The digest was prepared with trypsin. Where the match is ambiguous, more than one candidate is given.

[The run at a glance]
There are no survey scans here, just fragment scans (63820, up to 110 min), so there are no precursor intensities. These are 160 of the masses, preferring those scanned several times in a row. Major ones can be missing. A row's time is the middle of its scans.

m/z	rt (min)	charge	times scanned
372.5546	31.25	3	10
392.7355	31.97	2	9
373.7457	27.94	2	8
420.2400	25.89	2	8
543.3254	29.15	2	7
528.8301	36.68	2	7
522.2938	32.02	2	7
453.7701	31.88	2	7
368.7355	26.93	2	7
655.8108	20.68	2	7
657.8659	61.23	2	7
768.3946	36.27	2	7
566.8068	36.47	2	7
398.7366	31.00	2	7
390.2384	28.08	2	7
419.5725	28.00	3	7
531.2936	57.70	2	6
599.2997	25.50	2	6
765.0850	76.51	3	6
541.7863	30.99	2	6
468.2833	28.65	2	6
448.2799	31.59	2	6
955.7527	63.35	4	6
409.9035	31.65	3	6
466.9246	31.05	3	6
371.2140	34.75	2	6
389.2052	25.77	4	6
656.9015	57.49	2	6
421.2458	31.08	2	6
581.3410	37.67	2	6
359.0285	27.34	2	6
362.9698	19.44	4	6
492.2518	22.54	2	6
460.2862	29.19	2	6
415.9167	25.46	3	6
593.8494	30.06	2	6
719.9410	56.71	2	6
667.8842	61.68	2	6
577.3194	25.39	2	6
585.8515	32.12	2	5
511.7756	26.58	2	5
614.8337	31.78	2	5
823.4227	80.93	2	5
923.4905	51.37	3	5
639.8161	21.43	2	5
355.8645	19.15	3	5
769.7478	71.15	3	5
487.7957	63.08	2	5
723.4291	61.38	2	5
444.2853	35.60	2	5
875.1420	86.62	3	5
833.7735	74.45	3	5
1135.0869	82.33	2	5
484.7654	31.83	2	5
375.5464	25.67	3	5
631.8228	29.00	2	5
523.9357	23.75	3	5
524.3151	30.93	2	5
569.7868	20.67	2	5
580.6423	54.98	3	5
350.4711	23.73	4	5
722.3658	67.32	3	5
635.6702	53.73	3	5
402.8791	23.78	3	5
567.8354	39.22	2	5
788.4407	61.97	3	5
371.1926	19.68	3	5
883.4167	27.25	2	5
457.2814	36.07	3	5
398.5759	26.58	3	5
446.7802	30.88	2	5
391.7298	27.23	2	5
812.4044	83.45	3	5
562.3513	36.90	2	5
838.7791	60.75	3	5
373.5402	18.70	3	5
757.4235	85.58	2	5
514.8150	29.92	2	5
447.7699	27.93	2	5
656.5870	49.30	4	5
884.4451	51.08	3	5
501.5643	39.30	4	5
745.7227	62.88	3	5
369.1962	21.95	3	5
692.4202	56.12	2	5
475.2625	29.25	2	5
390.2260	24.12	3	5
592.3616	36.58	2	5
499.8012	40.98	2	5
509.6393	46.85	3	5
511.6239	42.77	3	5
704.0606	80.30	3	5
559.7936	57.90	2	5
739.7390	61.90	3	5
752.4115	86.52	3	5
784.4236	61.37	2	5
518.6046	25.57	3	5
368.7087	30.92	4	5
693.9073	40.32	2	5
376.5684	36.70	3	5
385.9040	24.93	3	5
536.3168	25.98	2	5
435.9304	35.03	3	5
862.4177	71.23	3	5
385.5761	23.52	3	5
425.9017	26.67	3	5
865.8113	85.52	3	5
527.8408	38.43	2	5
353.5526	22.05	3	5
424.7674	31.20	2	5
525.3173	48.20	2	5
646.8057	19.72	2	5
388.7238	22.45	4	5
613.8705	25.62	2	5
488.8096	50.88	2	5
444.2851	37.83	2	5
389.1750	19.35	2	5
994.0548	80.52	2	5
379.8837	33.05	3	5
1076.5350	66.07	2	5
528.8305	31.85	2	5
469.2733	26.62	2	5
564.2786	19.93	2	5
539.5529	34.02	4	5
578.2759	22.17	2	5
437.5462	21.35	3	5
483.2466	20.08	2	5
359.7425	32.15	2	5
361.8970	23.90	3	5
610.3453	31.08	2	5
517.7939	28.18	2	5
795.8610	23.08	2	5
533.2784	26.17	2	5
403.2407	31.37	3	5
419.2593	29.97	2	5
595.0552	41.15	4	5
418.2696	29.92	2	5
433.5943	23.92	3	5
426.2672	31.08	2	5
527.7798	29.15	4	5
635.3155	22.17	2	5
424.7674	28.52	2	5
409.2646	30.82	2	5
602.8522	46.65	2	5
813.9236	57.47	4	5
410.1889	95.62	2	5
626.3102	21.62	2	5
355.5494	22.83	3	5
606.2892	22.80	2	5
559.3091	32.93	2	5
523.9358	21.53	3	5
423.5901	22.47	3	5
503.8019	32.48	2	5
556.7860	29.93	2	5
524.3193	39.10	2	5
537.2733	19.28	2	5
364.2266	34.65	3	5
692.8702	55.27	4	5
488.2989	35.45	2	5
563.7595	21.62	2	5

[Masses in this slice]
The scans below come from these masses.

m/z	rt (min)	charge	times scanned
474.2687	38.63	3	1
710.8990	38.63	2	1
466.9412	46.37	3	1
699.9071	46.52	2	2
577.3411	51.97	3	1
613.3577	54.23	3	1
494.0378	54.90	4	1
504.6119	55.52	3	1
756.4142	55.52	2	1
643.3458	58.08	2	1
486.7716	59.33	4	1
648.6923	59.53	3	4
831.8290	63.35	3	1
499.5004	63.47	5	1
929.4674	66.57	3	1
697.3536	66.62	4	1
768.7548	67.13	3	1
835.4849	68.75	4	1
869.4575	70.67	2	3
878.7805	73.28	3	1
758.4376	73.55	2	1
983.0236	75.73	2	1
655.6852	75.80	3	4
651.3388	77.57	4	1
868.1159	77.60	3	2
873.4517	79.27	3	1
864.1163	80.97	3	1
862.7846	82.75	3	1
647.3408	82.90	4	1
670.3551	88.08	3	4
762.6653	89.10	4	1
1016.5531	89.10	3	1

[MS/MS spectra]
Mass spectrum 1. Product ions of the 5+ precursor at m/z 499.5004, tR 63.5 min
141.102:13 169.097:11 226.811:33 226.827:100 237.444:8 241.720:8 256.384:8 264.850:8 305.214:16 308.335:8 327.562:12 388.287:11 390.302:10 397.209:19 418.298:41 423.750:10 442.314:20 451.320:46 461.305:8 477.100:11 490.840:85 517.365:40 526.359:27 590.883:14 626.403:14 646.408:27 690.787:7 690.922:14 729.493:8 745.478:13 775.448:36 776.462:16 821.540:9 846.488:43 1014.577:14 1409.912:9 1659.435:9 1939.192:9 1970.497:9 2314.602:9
Assignments:
internal AP-CO 141.102
internal AP 169.097
whole tag 305.214
y3^3 327.562
a1 390.302
internal PAVE 397.209
b1 418.298
y2^2 442.314
y1 451.320
y3^2 490.840
b2 517.365
y4^2 526.359
y5^2 590.883
y6^2 626.403
b3 646.408
y7^2 690.922
b4 775.448
b5 846.488
b7 1014.577
Top candidate: [TMTpro]-LVEEAPAVEAEAPK[TMTpro]K[TMTpro], almost certain

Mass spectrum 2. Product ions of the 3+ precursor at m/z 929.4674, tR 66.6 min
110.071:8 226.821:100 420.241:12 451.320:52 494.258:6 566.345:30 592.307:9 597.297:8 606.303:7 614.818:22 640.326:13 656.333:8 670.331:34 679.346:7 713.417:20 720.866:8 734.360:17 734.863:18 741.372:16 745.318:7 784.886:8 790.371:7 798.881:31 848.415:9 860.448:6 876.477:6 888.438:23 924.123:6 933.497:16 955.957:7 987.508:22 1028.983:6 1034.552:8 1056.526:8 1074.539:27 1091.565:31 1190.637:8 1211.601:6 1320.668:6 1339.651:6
Assignments:
imm H 110.071
b1 420.241
y1 451.320
y2 566.345
b8-H2O^2 597.297
b8^2 606.303
b3 640.326
b9^2 670.331
y3 713.417
b10^2 734.360
b10^2 isotope 734.863
b4 741.372
b11-NH3^2 790.371
b11^2 798.881
b12^2 848.415
a5 860.448
y4 876.477
b5 888.438
y5 933.497
b15^2 955.957
b6 987.508
b16-NH3^2 1028.983
y6 1034.552
b7-H2O 1056.526
b7 1074.539
y7 1091.565
y8 1190.637
b8 1211.601
b9 1339.651
Top candidate: [TMTpro]-DGYTFVSHQQEVGTGYFDK[TMTpro], almost certain

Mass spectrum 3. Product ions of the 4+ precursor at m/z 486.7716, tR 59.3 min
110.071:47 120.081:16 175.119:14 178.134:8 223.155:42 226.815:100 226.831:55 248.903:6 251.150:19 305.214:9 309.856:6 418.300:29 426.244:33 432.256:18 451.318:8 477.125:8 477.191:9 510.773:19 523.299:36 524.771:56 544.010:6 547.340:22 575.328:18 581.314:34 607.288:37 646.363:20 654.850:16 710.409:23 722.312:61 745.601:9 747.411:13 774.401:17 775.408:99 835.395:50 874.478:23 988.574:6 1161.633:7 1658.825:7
Assignments:
imm F 120.081
y1 175.119
whole tag 305.214
y4 426.244
y5 523.299
b6^2 524.771
b7^2 581.314
b8^2 654.850
Top candidate: [TMTpro]-RNETNELFIPPGPR, highly likely

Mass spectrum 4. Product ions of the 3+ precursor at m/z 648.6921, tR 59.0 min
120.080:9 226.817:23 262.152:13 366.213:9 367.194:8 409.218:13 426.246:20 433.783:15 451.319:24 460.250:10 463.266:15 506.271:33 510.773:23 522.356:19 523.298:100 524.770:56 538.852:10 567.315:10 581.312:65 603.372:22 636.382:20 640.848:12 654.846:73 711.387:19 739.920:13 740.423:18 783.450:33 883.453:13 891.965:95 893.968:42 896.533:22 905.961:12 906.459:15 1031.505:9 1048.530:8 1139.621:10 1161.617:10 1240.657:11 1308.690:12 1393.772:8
Same neutral mass as scan 3, at another charge and at about the same time. The peaks in common include scan 3's b6^2, b7^2, b8^2, y4 and y5.
Assignments:
imm F 120.080
y5^2 262.152
y4-NH3 409.218
y4 426.246
b5^2 460.250
y5-NH3 506.271
y5 523.298
b6^2 524.770
b7^2 581.312
y6 636.382
b8^2 654.846
b9^2 711.387
y7 783.450
y8 896.533
b6-NH3 1031.505
b6 1048.530
y10 1139.621
b7 1161.617
y11 1240.657
b8 1308.690
Top candidate: [TMTpro]-RNETNELFIPPGPR, almost certain

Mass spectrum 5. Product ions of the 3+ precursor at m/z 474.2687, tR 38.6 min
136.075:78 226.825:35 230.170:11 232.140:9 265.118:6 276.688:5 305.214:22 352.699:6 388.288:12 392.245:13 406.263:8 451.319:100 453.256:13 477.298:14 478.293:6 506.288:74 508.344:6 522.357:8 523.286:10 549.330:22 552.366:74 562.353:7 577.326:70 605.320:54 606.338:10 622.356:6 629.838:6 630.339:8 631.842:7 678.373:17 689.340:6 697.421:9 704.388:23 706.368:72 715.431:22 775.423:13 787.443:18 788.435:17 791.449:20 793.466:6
Assignments:
imm Y 136.075
internal YT 265.118
y2^2 276.688
whole tag 305.214
b1 392.245
y1 451.319
a2 478.293
b2 506.288
a3 549.330
y2 552.366
b3 577.326
a4 678.373
b4-NH3 689.340
y3-H2O 697.421
b4 706.368
y3 715.431
Top candidate: [TMTpro]-SNAEYTK[TMTpro], almost certain

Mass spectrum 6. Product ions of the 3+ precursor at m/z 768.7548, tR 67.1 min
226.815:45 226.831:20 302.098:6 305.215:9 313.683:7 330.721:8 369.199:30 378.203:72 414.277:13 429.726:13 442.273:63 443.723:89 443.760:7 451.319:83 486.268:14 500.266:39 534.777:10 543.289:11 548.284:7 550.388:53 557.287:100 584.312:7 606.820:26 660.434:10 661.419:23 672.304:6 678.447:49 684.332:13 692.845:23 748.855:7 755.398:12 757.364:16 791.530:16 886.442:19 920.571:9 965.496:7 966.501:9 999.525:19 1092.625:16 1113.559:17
Assignments:
internal GDE 302.098
whole tag 305.215
b3^2 313.683
b4-H2O^2 369.199
b4^2 378.203
a1 414.277
b1 442.273
b5^2 443.723
y1 451.319
b6^2 500.266
b7-H2O^2 548.284
y2 550.388
b7^2 557.287
b8^2 606.820
y3-H2O 660.434
y3-NH3 661.419
internal PSEMLN 672.304
y3 678.447
b10-NH3^2 684.332
b10^2 692.845
b11-NH3^2 748.855
b4 755.398
b11^2 757.364
y4 791.530
b5 886.442
y5 920.571
b6 999.525
y7 1092.625
b7 1113.559
Top candidate: [TMTpro]-HPSEMLNVGDEIQVK[TMTpro], almost certain

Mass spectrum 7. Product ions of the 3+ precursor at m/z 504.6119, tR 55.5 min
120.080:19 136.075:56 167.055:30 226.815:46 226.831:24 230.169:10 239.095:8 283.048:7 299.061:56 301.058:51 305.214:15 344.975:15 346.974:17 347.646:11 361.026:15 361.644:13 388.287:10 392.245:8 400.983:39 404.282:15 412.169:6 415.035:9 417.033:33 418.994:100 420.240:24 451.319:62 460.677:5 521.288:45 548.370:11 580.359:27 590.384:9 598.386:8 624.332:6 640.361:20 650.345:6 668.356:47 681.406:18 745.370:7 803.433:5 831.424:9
Assignments:
imm F 120.080
imm Y 136.075
whole tag 305.214
a1 392.245
b1 420.240
y1 451.319
b2 521.288
y2 580.359
a3 640.361
b3-H2O 650.345
b3 668.356
y3 681.406
b4 831.424
Top candidate: [TMTpro]-DTFYTEK[TMTpro], almost certain

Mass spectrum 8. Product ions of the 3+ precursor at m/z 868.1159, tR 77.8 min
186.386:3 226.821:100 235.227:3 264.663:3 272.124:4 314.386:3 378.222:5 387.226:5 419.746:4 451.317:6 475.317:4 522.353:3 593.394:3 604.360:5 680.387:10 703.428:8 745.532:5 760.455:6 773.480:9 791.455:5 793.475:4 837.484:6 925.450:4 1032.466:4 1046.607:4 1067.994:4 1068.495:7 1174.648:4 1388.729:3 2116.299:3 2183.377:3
Assignments:
y1 451.317
y2 522.353
y3 593.394
b4 703.428
b5 760.455
y5-CH4SO 773.480
y5 837.484
b8 1174.648
Top candidate: [TMTpro]-VEVAGWVEDPDTYPM[Oxidation]AAK[TMTpro], highly likely

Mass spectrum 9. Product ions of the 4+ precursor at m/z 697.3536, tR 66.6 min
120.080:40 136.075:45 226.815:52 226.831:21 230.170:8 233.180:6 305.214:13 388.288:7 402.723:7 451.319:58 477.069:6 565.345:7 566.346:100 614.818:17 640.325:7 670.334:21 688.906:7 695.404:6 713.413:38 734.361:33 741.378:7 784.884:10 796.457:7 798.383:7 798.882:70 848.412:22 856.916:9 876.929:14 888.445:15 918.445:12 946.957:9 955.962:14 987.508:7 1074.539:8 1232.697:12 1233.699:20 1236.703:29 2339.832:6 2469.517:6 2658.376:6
Same neutral mass as scan 2, in a different charge state and at about the same time. Shared peaks include scan 2's b9^2, b10^2, b11^2, b12^2, b15^2, y1, y2 and y3.
Assignments:
imm F 120.080
imm Y 136.075
whole tag 305.214
y1 451.319
y2 566.346
b3 640.325
b9^2 670.334
y3-H2O 695.404
y3 713.413
b10^2 734.361
b4 741.378
b11^2 798.882
b12^2 848.412
b13^2 876.929
b5 888.445
b14-H2O^2 918.445
b15-H2O^2 946.957
b15^2 955.962
b6 987.508
b7 1074.539
Top candidate: [TMTpro]-DGYTFVSHQQEVGTGYFDK[TMTpro], almost certain

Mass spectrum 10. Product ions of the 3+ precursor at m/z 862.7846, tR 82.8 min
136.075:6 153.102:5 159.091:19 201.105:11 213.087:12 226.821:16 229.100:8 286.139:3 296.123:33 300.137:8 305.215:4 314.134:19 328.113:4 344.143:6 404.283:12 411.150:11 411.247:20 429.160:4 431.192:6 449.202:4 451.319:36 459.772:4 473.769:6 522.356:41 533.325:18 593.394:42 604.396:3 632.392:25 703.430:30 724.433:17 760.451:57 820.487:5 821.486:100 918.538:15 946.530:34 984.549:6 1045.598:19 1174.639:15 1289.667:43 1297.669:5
Relative to scan 8, this peptide measures about 15.99 Da lighter. Shared peaks include scan 8's b4, b5, b8, y1, y2 and y3. Shifted by that mass: scan 8's y5 to 821.486.
Assignments:
imm Y 136.075
imm W 159.091
internal PM-CO 201.105
internal DP 213.087
internal PM 229.100
internal PDT-H2O 296.123
internal PMA 300.137
whole tag 305.215
internal PDT 314.134
internal DPD 328.113
internal VED 344.143
b1 404.283
y5^2 411.247
internal DPDT 429.160
y1 451.319
y2 522.356
b2 533.325
y3 593.394
a3 604.396
b3 632.392
b4 703.430
y4 724.433
b5 760.451
y5 821.486
a6 918.538
b6 946.530
y6 984.549
b7 1045.598
b8 1174.639
b9 1289.667
y9 1297.669
Top candidate: [TMTpro]-VEVAGWVEDPDTYPMAAK[TMTpro], almost certain

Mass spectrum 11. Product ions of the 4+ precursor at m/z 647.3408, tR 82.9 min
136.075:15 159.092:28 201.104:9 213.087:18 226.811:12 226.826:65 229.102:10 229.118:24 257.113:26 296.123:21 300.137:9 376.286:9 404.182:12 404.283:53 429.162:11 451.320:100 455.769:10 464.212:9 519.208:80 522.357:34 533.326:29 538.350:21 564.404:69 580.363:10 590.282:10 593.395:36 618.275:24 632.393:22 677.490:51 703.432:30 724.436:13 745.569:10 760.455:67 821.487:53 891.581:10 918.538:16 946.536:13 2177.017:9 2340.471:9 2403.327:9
Same neutral mass as scan 10, at another charge and at about the same time. The peaks in common include scan 10's b4, b5, b6, y1, y2, y3, y4 and y5.
Assignments:
imm Y 136.075
imm W 159.092
internal PM-CO 201.104
internal DP 213.087
internal PM 229.102
internal EV 229.118
internal PMA 300.137
a1 376.286
b1 404.283
internal DPDT 429.162
y1 451.320
y2 522.357
b2 533.326
y3 593.395
b3 632.393
b4 703.432
y4 724.436
b5 760.455
y5 821.487
a6 918.538
b6 946.536
Top candidate: [TMTpro]-VEVAGWVEDPDTYPMAAK[TMTpro], almost certain

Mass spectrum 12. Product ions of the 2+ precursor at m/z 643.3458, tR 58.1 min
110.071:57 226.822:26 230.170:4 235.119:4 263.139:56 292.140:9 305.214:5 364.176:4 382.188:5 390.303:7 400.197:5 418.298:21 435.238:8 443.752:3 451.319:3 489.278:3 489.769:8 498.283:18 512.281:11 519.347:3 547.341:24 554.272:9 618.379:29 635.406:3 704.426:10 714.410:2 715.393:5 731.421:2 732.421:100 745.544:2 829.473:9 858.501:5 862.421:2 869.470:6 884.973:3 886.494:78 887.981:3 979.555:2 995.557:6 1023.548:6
Assignments:
imm H 110.071
internal HP 235.119
y2 263.139
internal PGH 292.140
whole tag 305.214
y3-H2O 382.188
a1 390.303
y3 400.197
b1 418.298
b7^2 512.281
a2 519.347
b2 547.341
y5 554.272
b3 618.379
a4 704.426
b4-H2O 714.410
b4-NH3 715.393
b4 732.421
b5 829.473
a6 858.501
b6-NH3 869.470
b6 886.494
a7 995.557
b7 1023.548
Top candidate: [TMTpro]-IEANPGHPF, almost certain

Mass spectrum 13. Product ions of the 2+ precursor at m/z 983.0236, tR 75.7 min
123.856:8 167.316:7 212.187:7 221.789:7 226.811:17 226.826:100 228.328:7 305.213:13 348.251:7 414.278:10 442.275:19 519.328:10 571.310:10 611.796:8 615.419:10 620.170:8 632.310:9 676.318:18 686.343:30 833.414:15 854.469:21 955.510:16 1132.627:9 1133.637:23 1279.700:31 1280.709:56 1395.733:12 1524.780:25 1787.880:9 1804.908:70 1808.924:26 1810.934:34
Assignments:
whole tag 305.213
a1 414.278
b1 442.275
b2 571.310
y5 615.419
b3 686.343
b4 833.414
y9 1132.627
y10 1279.700
Top candidate: [TMTpro]-HEDFPYQEILLTR, highly likely

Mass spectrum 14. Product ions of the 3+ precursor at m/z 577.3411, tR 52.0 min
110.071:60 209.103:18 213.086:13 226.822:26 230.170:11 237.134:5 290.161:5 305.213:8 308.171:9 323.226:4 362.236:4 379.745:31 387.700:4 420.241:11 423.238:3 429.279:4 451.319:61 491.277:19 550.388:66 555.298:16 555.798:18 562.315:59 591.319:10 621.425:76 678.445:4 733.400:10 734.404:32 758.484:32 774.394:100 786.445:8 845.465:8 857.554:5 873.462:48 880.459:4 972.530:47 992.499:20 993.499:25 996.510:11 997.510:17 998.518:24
Assignments:
imm H 110.071
internal HA 209.103
internal PD 213.086
internal VH 237.134
whole tag 305.213
internal VHA 308.171
b1 362.236
y4^2 379.745
y5^2 429.279
y1 451.319
b2 491.277
y2 550.388
b8^2 555.298
b8^2 isotope 555.798
b3 562.315
y3 621.425
y4 758.484
b5 774.394
a6 845.465
y5 857.554
b6 873.462
b7 972.530
Top candidate: [TMTpro]-GEAPDVVHAVK[TMTpro], almost certain

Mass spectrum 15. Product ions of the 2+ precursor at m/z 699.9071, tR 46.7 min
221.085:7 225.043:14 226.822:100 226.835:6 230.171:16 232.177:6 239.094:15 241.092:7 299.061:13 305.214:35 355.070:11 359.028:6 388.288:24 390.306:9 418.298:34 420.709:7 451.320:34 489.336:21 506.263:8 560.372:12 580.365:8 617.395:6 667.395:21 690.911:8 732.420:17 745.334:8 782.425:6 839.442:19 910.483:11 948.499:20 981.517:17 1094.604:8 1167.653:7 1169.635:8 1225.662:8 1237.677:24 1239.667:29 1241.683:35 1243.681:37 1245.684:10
Assignments:
whole tag 305.214
a1 390.306
b1 418.298
y1 451.320
b2 489.336
b3 560.372
b4 617.395
y3 667.395
b5 732.420
y4 782.425
y5 839.442
y6 910.483
b7 948.499
y7 981.517
Top candidate: [TMTpro]-LAAGDTDK[TMTpro], almost certain

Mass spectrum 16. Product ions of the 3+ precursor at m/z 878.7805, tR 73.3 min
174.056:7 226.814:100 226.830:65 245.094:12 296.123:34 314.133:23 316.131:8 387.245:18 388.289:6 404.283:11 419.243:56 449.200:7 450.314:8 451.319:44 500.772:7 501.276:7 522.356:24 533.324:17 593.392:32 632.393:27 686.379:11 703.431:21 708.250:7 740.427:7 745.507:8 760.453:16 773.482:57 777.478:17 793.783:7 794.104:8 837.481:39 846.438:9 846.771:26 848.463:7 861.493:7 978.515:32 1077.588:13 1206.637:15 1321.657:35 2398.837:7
Relative to scan 8, the neutral mass is about 31.99 Da heavier. Shared peaks include that scan's b4, b5, y1, y2, y3 and y5. Shifted by that mass: that scan's b8 to 1206.637.
Assignments:
internal PM[Oxidation] 245.094
internal PDT-H2O 296.123
internal PDT 314.133
internal PM[Oxidation]A 316.131
y5-CH4SO^2 387.245
b1 404.283
y5^2 419.243
y1 451.319
y6^2 500.772
y6^2 isotope 501.276
y2 522.356
b2 533.324
y3 593.392
b3 632.393
b4 703.431
y4 740.427
b5 760.453
y5-CH4SO 773.482
y5 837.481
b6 978.515
b7 1077.588
b8 1206.637
b9 1321.657
Top candidate: [TMTpro]-VEVAGW[Dioxidation]VEDPDTYPM[Oxidation]AAK[TMTpro], highly likely

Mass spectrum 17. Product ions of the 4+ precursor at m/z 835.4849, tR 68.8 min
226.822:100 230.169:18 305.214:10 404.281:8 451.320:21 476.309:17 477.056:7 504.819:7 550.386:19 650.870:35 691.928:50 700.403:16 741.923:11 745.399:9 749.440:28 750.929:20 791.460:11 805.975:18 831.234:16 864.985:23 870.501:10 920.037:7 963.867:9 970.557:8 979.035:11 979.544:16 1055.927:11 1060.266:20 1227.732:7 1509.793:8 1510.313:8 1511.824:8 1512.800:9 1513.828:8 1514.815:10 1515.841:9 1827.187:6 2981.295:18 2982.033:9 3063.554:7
Assignments:
whole tag 305.214
b1 404.281
y1 451.320
b3^2 476.309
b4^2 504.819
y2 550.386
b6^2 650.870
y7^2 691.928
b7^2 700.403
b8-H2O^2 741.923
y8^2 749.440
b8^2 750.929
b9-H2O^2 791.460
y9^2 805.975
precursor-NH3^4 831.234
b10^2 864.985
y10^2 870.501
y11^2 920.037
y12^2 970.557
b12^2 979.035
b12^2 isotope 979.544
Top candidate: [TMTpro]-VK[TMTpro]DGYEVTVEIN[Deamidated]GK[TMTpro]DEVVK[TMTpro], almost certain

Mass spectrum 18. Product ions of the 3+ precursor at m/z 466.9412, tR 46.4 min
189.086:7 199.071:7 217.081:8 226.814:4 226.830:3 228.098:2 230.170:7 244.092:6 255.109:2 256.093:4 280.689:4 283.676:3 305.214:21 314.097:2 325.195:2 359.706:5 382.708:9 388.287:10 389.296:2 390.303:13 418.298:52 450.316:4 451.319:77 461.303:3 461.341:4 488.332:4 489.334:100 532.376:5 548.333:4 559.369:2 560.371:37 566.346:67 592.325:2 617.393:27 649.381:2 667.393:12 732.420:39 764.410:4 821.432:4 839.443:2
The same neutral mass as scan 15, at another charge and at about the same time. The peaks in common include scan 15's b1, b2, b3, b4, b5, y1, y3 and y5.
Assignments:
internal DT-CO 189.086
internal DT-H2O 199.071
internal DT 217.081
internal AGD 244.092
y2^2 283.676
whole tag 305.214
y3-H2O^2 325.195
y4-H2O^2 382.708
a1 390.303
b1 418.298
y1 451.319
a2 461.341
b2 489.334
a3 532.376
y2-H2O 548.333
b3 560.371
y2 566.346
b4 617.393
y3-H2O 649.381
y3 667.393
b5 732.420
y4-H2O 764.410
y5-H2O 821.432
y5 839.443
Top candidate: [TMTpro]-LAAGDTDK[TMTpro], almost certain

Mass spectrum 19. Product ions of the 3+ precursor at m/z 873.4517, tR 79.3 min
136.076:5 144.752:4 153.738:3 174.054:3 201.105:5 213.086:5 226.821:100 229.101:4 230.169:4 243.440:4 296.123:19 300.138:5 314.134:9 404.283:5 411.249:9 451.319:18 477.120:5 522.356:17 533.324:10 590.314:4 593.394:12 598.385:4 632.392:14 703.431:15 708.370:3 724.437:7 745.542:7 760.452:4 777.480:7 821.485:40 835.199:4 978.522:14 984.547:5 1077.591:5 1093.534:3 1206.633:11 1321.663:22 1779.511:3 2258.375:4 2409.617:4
Compared with scan 16, the neutral mass is about 15.99 Da lighter. Recurring here: scan 16's b5, b6, b7, b8, b9, y1, y2 and y3. Shifted by that mass, divided by the ion's charge: scan 16's y4 to 724.437, y5 to 821.485, y5^2 to 411.249.
Assignments:
imm Y 136.076
internal PM-CO 201.105
internal DP 213.086
internal PM 229.101
internal PDT-H2O 296.123
internal PMA 300.138
internal PDT 314.134
b1 404.283
y5^2 411.249
y1 451.319
y2 522.356
b2 533.324
y3 593.394
b3 632.392
b4 703.431
y4 724.437
b5 760.452
y5 821.485
b6 978.522
y6 984.547
b7 1077.591
b8 1206.633
b9 1321.663
Top candidate: [TMTpro]-VEVAGW[Dioxidation]VEDPDTYPMAAK[TMTpro], highly likely

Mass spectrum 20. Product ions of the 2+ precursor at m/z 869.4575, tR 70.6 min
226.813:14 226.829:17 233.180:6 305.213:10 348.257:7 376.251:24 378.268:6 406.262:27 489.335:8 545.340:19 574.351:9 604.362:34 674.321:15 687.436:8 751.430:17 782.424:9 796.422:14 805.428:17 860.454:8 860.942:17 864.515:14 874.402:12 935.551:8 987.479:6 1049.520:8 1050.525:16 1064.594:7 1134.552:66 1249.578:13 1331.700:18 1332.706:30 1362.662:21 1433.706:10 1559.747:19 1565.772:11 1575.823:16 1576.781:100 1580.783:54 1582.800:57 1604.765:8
Assignments:
whole tag 305.213
a1 348.257
b1 376.251
b2 489.335
b3 604.362
y5 674.321
b4 751.430
b11^2 796.422
precursor-H2O^2 860.454
precursor-NH3^2 860.942
b5 864.515
y7 874.402
b6 935.551
y8 987.479
b7 1064.594
y9 1134.552
y10 1249.578
b9-NH3 1332.706
y11 1362.662
Top candidate: [TMTpro]-ALDFIAERENQQ, almost certain

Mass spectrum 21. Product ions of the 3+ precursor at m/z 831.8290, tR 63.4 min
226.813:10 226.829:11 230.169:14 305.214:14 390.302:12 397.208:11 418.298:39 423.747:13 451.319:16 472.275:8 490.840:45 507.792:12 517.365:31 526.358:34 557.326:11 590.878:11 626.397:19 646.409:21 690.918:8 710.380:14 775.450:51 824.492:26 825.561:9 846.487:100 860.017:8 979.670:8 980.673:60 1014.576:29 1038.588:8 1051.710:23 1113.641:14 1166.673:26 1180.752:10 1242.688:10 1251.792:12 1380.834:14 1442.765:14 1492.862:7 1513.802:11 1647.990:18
Same neutral mass as scan 1, in a different charge state and at about the same time. Shared peaks include that scan's b5, b7, y1, y3^2, y4^2, y5^2, y6^2 and y7^2.
Assignments:
whole tag 305.214
a1 390.302
internal PAVE 397.208
b1 418.298
y1 451.319
y3^2 490.840
b2 517.365
y4^2 526.358
y5^2 590.878
y6^2 626.397
b3 646.409
y7^2 690.918
b4 775.450
y10^2 824.492
b5 846.487
y11^2 860.017
y3 980.673
b7 1014.576
y14^2 1038.588
y4 1051.710
b8 1113.641
y5 1180.752
b9 1242.688
y6 1251.792
y7 1380.834
b11 1442.765
b12 1513.802
y10 1647.990
Top candidate: [TMTpro]-LVEEAPAVEAEAPK[TMTpro]K[TMTpro], almost certain

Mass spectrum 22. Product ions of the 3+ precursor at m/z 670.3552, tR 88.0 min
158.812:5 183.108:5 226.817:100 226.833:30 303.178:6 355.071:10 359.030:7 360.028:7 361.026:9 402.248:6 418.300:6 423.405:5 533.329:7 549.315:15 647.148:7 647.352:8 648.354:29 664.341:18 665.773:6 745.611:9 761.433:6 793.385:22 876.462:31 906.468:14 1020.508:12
Assignments:
y2 303.178
y3 402.248
b1 418.300
b2 533.329
y4 549.315
b3 648.354
y5 664.341
b4 761.433
y6 793.385
b5 876.462
y7 906.468
y8 1020.508
Top candidate: [TMTpro]-IDDIDLNLEDFVQR, almost certain

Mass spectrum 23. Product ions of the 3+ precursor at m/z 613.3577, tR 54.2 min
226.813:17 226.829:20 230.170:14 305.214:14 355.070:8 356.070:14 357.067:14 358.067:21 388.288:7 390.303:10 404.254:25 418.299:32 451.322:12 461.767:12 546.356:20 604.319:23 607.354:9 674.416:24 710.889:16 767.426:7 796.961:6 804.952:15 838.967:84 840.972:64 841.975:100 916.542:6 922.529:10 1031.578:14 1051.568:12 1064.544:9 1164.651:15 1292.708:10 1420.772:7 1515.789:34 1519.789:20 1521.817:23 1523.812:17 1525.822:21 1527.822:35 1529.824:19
Assignments:
whole tag 305.214
a1 390.303
y4^2 404.254
b1 418.299
y5^2 461.767
b2 546.356
precursor-H2O^3 607.354
b3 674.416
y9^2 710.889
b8^2 796.961
b5 916.542
y5 922.529
b6 1031.578
y6 1051.568
y7 1164.651
y8 1292.708
y9 1420.772
Top candidate: [TMTpro]-LQQIEDEK[TMTpro]AR, almost certain

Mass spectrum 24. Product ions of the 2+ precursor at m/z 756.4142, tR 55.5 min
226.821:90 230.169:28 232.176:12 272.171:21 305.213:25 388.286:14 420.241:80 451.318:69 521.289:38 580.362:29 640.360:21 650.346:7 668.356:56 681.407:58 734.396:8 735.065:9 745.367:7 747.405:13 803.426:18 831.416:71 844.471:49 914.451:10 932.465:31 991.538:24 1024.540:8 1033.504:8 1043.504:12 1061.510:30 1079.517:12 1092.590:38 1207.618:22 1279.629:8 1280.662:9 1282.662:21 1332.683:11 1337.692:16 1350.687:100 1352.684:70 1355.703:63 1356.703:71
The same neutral mass as scan 7, in a different charge state and at about the same time. Recurring here: scan 7's b1, b2, b3, b4, y1, y2 and y3.
Assignments:
whole tag 305.213
b1 420.241
y1 451.318
b2 521.289
y2 580.362
a3 640.360
b3-H2O 650.346
b3 668.356
y3 681.407
precursor-H2O^2 747.405
a4 803.426
b4 831.416
y4 844.471
b5-H2O 914.451
b5 932.465
y5 991.538
b6-H2O 1043.504
b6 1061.510
y6 1092.590
Top candidate: [TMTpro]-DTFYTEK[TMTpro], almost certain

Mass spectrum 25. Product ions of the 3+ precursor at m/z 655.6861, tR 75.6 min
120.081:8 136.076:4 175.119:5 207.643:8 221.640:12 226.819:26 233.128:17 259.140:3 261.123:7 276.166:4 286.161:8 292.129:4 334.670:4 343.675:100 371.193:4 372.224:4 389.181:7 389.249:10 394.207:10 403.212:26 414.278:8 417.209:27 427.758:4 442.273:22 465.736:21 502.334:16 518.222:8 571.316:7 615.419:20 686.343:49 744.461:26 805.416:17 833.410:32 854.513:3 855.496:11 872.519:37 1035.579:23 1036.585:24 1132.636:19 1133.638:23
Same neutral mass as scan 13, in a different charge state and at about the same time. The peaks in common include scan 13's b1, b2, b3, b4, y5 and y9.
Assignments:
imm F 120.081
imm Y 136.076
y1 175.119
b1^2 221.640
internal PY-CO 233.128
y2-NH3 259.140
internal PY 261.123
y2 276.166
b2^2 286.161
internal YQ 292.129
b3-H2O^2 334.670
b3^2 343.675
internal QEI 371.193
y3-NH3 372.224
internal PYQ 389.181
y3 389.249
a1 414.278
b4^2 417.209
y7-H2O^2 427.758
b1 442.273
b5^2 465.736
y4 502.334
internal PYQE 518.222
b2 571.316
y5 615.419
b3 686.343
y6 744.461
a4 805.416
b4 833.410
y7-H2O 854.513
y7-NH3 855.496
y7 872.519
y8 1035.579
y8 isotope 1036.585
y9 1132.636
y9 isotope 1133.638
Top candidate: [TMTpro]-HEDFPYQEILLTR, almost certain

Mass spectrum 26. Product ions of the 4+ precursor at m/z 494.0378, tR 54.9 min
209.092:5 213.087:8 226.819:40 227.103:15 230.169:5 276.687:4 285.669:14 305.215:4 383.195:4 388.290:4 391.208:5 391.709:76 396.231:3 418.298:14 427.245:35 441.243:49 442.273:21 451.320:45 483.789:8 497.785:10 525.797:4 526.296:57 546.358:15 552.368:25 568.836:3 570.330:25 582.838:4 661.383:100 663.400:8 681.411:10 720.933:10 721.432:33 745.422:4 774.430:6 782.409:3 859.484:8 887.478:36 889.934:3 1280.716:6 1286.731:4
Assignments:
internal PD 213.087
y2^2 276.687
b2^2 285.669
whole tag 305.215
b4-NH3^2 383.195
b4^2 391.709
y4-H2O^2 396.231
b5^2 441.243
b1 442.273
y1 451.320
b6^2 497.785
b7^2 526.296
y2 552.368
b2 570.330
b8^2 582.838
y3-H2O 663.400
y3 681.411
b4 782.409
Top candidate: [TMTpro]-HQPDVIGLQETK[TMTpro], almost certain

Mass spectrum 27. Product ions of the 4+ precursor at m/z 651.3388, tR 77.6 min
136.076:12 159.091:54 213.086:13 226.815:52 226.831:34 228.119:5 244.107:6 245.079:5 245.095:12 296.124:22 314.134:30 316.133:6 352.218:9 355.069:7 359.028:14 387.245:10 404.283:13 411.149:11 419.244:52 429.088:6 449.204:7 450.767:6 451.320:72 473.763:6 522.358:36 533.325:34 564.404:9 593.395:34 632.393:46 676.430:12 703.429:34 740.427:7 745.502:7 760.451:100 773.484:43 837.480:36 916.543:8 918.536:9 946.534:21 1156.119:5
The same neutral mass as scan 8, in a different charge state and at about the same time. Shared peaks include that scan's b4, b5, y1, y2, y3 and y5.
Assignments:
imm Y 136.076
imm W 159.091
internal DP 213.086
internal GW 244.107
internal ED 245.079
internal PM[Oxidation] 245.095
internal PDT-H2O 296.124
internal PDT 314.134
internal PM[Oxidation]A 316.133
y5-CH4SO^2 387.245
b1 404.283
y5^2 419.244
y1 451.320
y2 522.358
b2 533.325
y3 593.395
b3 632.393
y4-CH4SO 676.430
b4 703.429
y4 740.427
b5 760.451
y5-CH4SO 773.484
y5 837.480
a6 918.536
b6 946.534
Top candidate: [TMTpro]-VEVAGWVEDPDTYPM[Oxidation]AAK[TMTpro], almost certain

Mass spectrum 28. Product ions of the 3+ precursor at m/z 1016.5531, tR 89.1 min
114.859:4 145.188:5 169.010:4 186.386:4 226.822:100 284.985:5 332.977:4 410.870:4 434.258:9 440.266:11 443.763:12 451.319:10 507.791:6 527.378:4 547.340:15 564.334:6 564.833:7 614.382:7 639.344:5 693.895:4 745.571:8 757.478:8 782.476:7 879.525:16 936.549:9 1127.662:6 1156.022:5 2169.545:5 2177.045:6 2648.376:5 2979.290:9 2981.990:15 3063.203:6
Assignments:
b1 434.258
y5^2 440.266
y1 451.319
b2 547.340
y2 614.382
b4 757.478
y4 782.476
y5 879.525
y6 936.549
b7 1127.662
Top candidate: [TMTpro]-EIPLEQLLIESDSPDQGPPAYK[TMTpro], highly likely

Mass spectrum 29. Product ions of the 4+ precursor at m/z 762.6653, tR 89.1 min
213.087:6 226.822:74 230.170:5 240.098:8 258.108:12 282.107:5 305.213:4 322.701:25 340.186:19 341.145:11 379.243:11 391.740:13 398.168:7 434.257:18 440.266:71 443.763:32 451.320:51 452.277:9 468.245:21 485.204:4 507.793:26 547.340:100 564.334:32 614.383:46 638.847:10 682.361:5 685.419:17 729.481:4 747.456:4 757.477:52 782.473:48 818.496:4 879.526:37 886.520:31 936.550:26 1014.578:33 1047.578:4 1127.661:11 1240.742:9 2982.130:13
Same neutral mass as scan 28, in a different charge state and at about the same time. Shared peaks include that scan's b4, b7, y1, y2, y4, y5, y5^2 and y6.
Assignments:
internal PD 213.087
internal EQ-H2O 240.098
internal EQ 258.108
whole tag 305.213
internal PLE 340.186
internal PDQ 341.145
y4^2 391.740
internal PDQG 398.168
b1 434.257
y5^2 440.266
y1 451.320
internal PLEQ 468.245
b2 547.340
y2 614.383
y9^2 638.847
y10^2 682.361
y3 685.419
a4 729.481
b4 757.477
y4 782.473
y5 879.526
b5 886.520
y6 936.550
b6 1014.578
y7-NH3 1047.578
b7 1127.661
b8 1240.742
Top candidate: [TMTpro]-EIPLEQLLIESDSPDQGPPAYK[TMTpro], almost certain

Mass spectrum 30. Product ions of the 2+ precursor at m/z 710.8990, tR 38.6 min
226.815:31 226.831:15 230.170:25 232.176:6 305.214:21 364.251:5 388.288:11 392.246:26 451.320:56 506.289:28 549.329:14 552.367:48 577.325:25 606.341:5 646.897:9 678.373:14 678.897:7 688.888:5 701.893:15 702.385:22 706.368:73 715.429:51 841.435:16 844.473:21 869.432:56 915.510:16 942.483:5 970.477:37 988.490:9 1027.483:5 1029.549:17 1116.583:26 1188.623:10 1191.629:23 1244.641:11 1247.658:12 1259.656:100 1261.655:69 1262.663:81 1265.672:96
The same neutral mass as scan 5, at another charge and at about the same time. The peaks in common include that scan's b1, b2, b3, b4, y1, y2 and y3.
Assignments:
whole tag 305.214
a1 364.251
b1 392.246
y1 451.320
b2 506.289
a3 549.329
y2 552.367
b3 577.325
a4 678.373
precursor-H2O^2 701.893
precursor-NH3^2 702.385
b4 706.368
y3 715.429
a5 841.435
y4 844.473
b5 869.432
y5 915.510
a6 942.483
b6 970.477
y6 1029.549
Top candidate: [TMTpro]-SNAEYTK[TMTpro], almost certain

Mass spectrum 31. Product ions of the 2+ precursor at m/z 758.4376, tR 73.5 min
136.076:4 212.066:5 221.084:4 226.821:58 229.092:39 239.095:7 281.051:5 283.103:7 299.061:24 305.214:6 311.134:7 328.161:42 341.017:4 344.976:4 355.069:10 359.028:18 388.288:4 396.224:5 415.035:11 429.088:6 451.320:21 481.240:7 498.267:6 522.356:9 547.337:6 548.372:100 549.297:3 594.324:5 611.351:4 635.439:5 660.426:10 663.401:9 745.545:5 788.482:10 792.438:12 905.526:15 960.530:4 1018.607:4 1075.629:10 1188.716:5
Assignments:
b2-NH3 212.066
b2 229.092
whole tag 305.214
b3-NH3 311.134
b3 328.161
y1 451.320
b5-NH3 481.240
b5 498.267
y2 548.372
b6-NH3 594.324
b6 611.351
y3 663.401
y4 792.438
y5 905.526
y6 1018.607
y7 1075.629
y8 1188.716
Top candidate: NNVIGLLEDPK[TMTpro], almost certain

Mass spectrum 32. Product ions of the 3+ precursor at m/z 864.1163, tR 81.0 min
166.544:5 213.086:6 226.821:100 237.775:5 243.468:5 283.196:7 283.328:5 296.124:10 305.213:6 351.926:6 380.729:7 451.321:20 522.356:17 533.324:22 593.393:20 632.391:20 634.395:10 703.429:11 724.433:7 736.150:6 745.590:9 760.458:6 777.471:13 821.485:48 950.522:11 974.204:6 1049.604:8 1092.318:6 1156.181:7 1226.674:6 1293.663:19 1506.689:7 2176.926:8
Compared with scan 11, the neutral mass is about 3.99 Da heavier. The peaks in common include scan 11's b3, b4, b5, y1, y2, y3, y4 and y5. Moved by the same mass: scan 11's b6 to 950.522.
Assignments:
internal DP 213.086
whole tag 305.213
y1 451.321
y2 522.356
b2 533.324
y3 593.393
b3 632.391
b4 703.429
y4 724.433
b5 760.458
y5 821.485
b6 950.522
b9 1293.663
Top candidate: [TMTpro]-VEVAGW[Trp->Kynurenin]VEDPDTYPMAAK[TMTpro], highly likely

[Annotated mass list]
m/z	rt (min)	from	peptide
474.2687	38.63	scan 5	[TMTpro]-SNAEYTK[TMTpro]
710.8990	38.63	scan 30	[TMTpro]-SNAEYTK[TMTpro]
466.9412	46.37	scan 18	[TMTpro]-LAAGDTDK[TMTpro]
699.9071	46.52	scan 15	[TMTpro]-LAAGDTDK[TMTpro]
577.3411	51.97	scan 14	[TMTpro]-GEAPDVVHAVK[TMTpro]
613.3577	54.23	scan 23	[TMTpro]-LQQIEDEK[TMTpro]AR
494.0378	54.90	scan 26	[TMTpro]-HQPDVIGLQETK[TMTpro]
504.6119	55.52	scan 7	[TMTpro]-DTFYTEK[TMTpro]
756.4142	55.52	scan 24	[TMTpro]-DTFYTEK[TMTpro]
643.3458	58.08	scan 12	[TMTpro]-IEANPGHPF
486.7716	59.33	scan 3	[TMTpro]-RNETNELFIPPGPR
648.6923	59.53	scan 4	[TMTpro]-RNETNELFIPPGPR
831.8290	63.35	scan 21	[TMTpro]-LVEEAPAVEAEAPK[TMTpro]K[TMTpro]
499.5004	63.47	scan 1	[TMTpro]-LVEEAPAVEAEAPK[TMTpro]K[TMTpro]
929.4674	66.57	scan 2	[TMTpro]-DGYTFVSHQQEVGTGYFDK[TMTpro]
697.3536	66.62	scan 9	[TMTpro]-DGYTFVSHQQEVGTGYFDK[TMTpro]
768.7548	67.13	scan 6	[TMTpro]-HPSEMLNVGDEIQVK[TMTpro]
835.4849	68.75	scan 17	[TMTpro]-VK[TMTpro]DGYEVTVEIN[Deamidated]GK[TMTpro]DEVVK[TMTpro]
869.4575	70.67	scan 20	[TMTpro]-ALDFIAERENQQ
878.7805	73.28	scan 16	[TMTpro]-VEVAGW[Dioxidation]VEDPDTYPM[Oxidation]AAK[TMTpro]
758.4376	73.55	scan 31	NNVIGLLEDPK[TMTpro]
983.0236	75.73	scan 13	[TMTpro]-HEDFPYQEILLTR
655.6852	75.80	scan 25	[TMTpro]-HEDFPYQEILLTR
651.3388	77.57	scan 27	[TMTpro]-VEVAGWVEDPDTYPM[Oxidation]AAK[TMTpro]
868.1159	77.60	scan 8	[TMTpro]-VEVAGWVEDPDTYPM[Oxidation]AAK[TMTpro]
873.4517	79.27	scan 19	[TMTpro]-VEVAGW[Dioxidation]VEDPDTYPMAAK[TMTpro]
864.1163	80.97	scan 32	[TMTpro]-VEVAGW[Trp->Kynurenin]VEDPDTYPMAAK[TMTpro]
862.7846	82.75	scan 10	[TMTpro]-VEVAGWVEDPDTYPMAAK[TMTpro]
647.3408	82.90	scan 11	[TMTpro]-VEVAGWVEDPDTYPMAAK[TMTpro]
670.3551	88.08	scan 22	[TMTpro]-IDDIDLNLEDFVQR
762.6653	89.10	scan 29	[TMTpro]-EIPLEQLLIESDSPDQGPPAYK[TMTpro]
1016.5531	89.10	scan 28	[TMTpro]-EIPLEQLLIESDSPDQGPPAYK[TMTpro]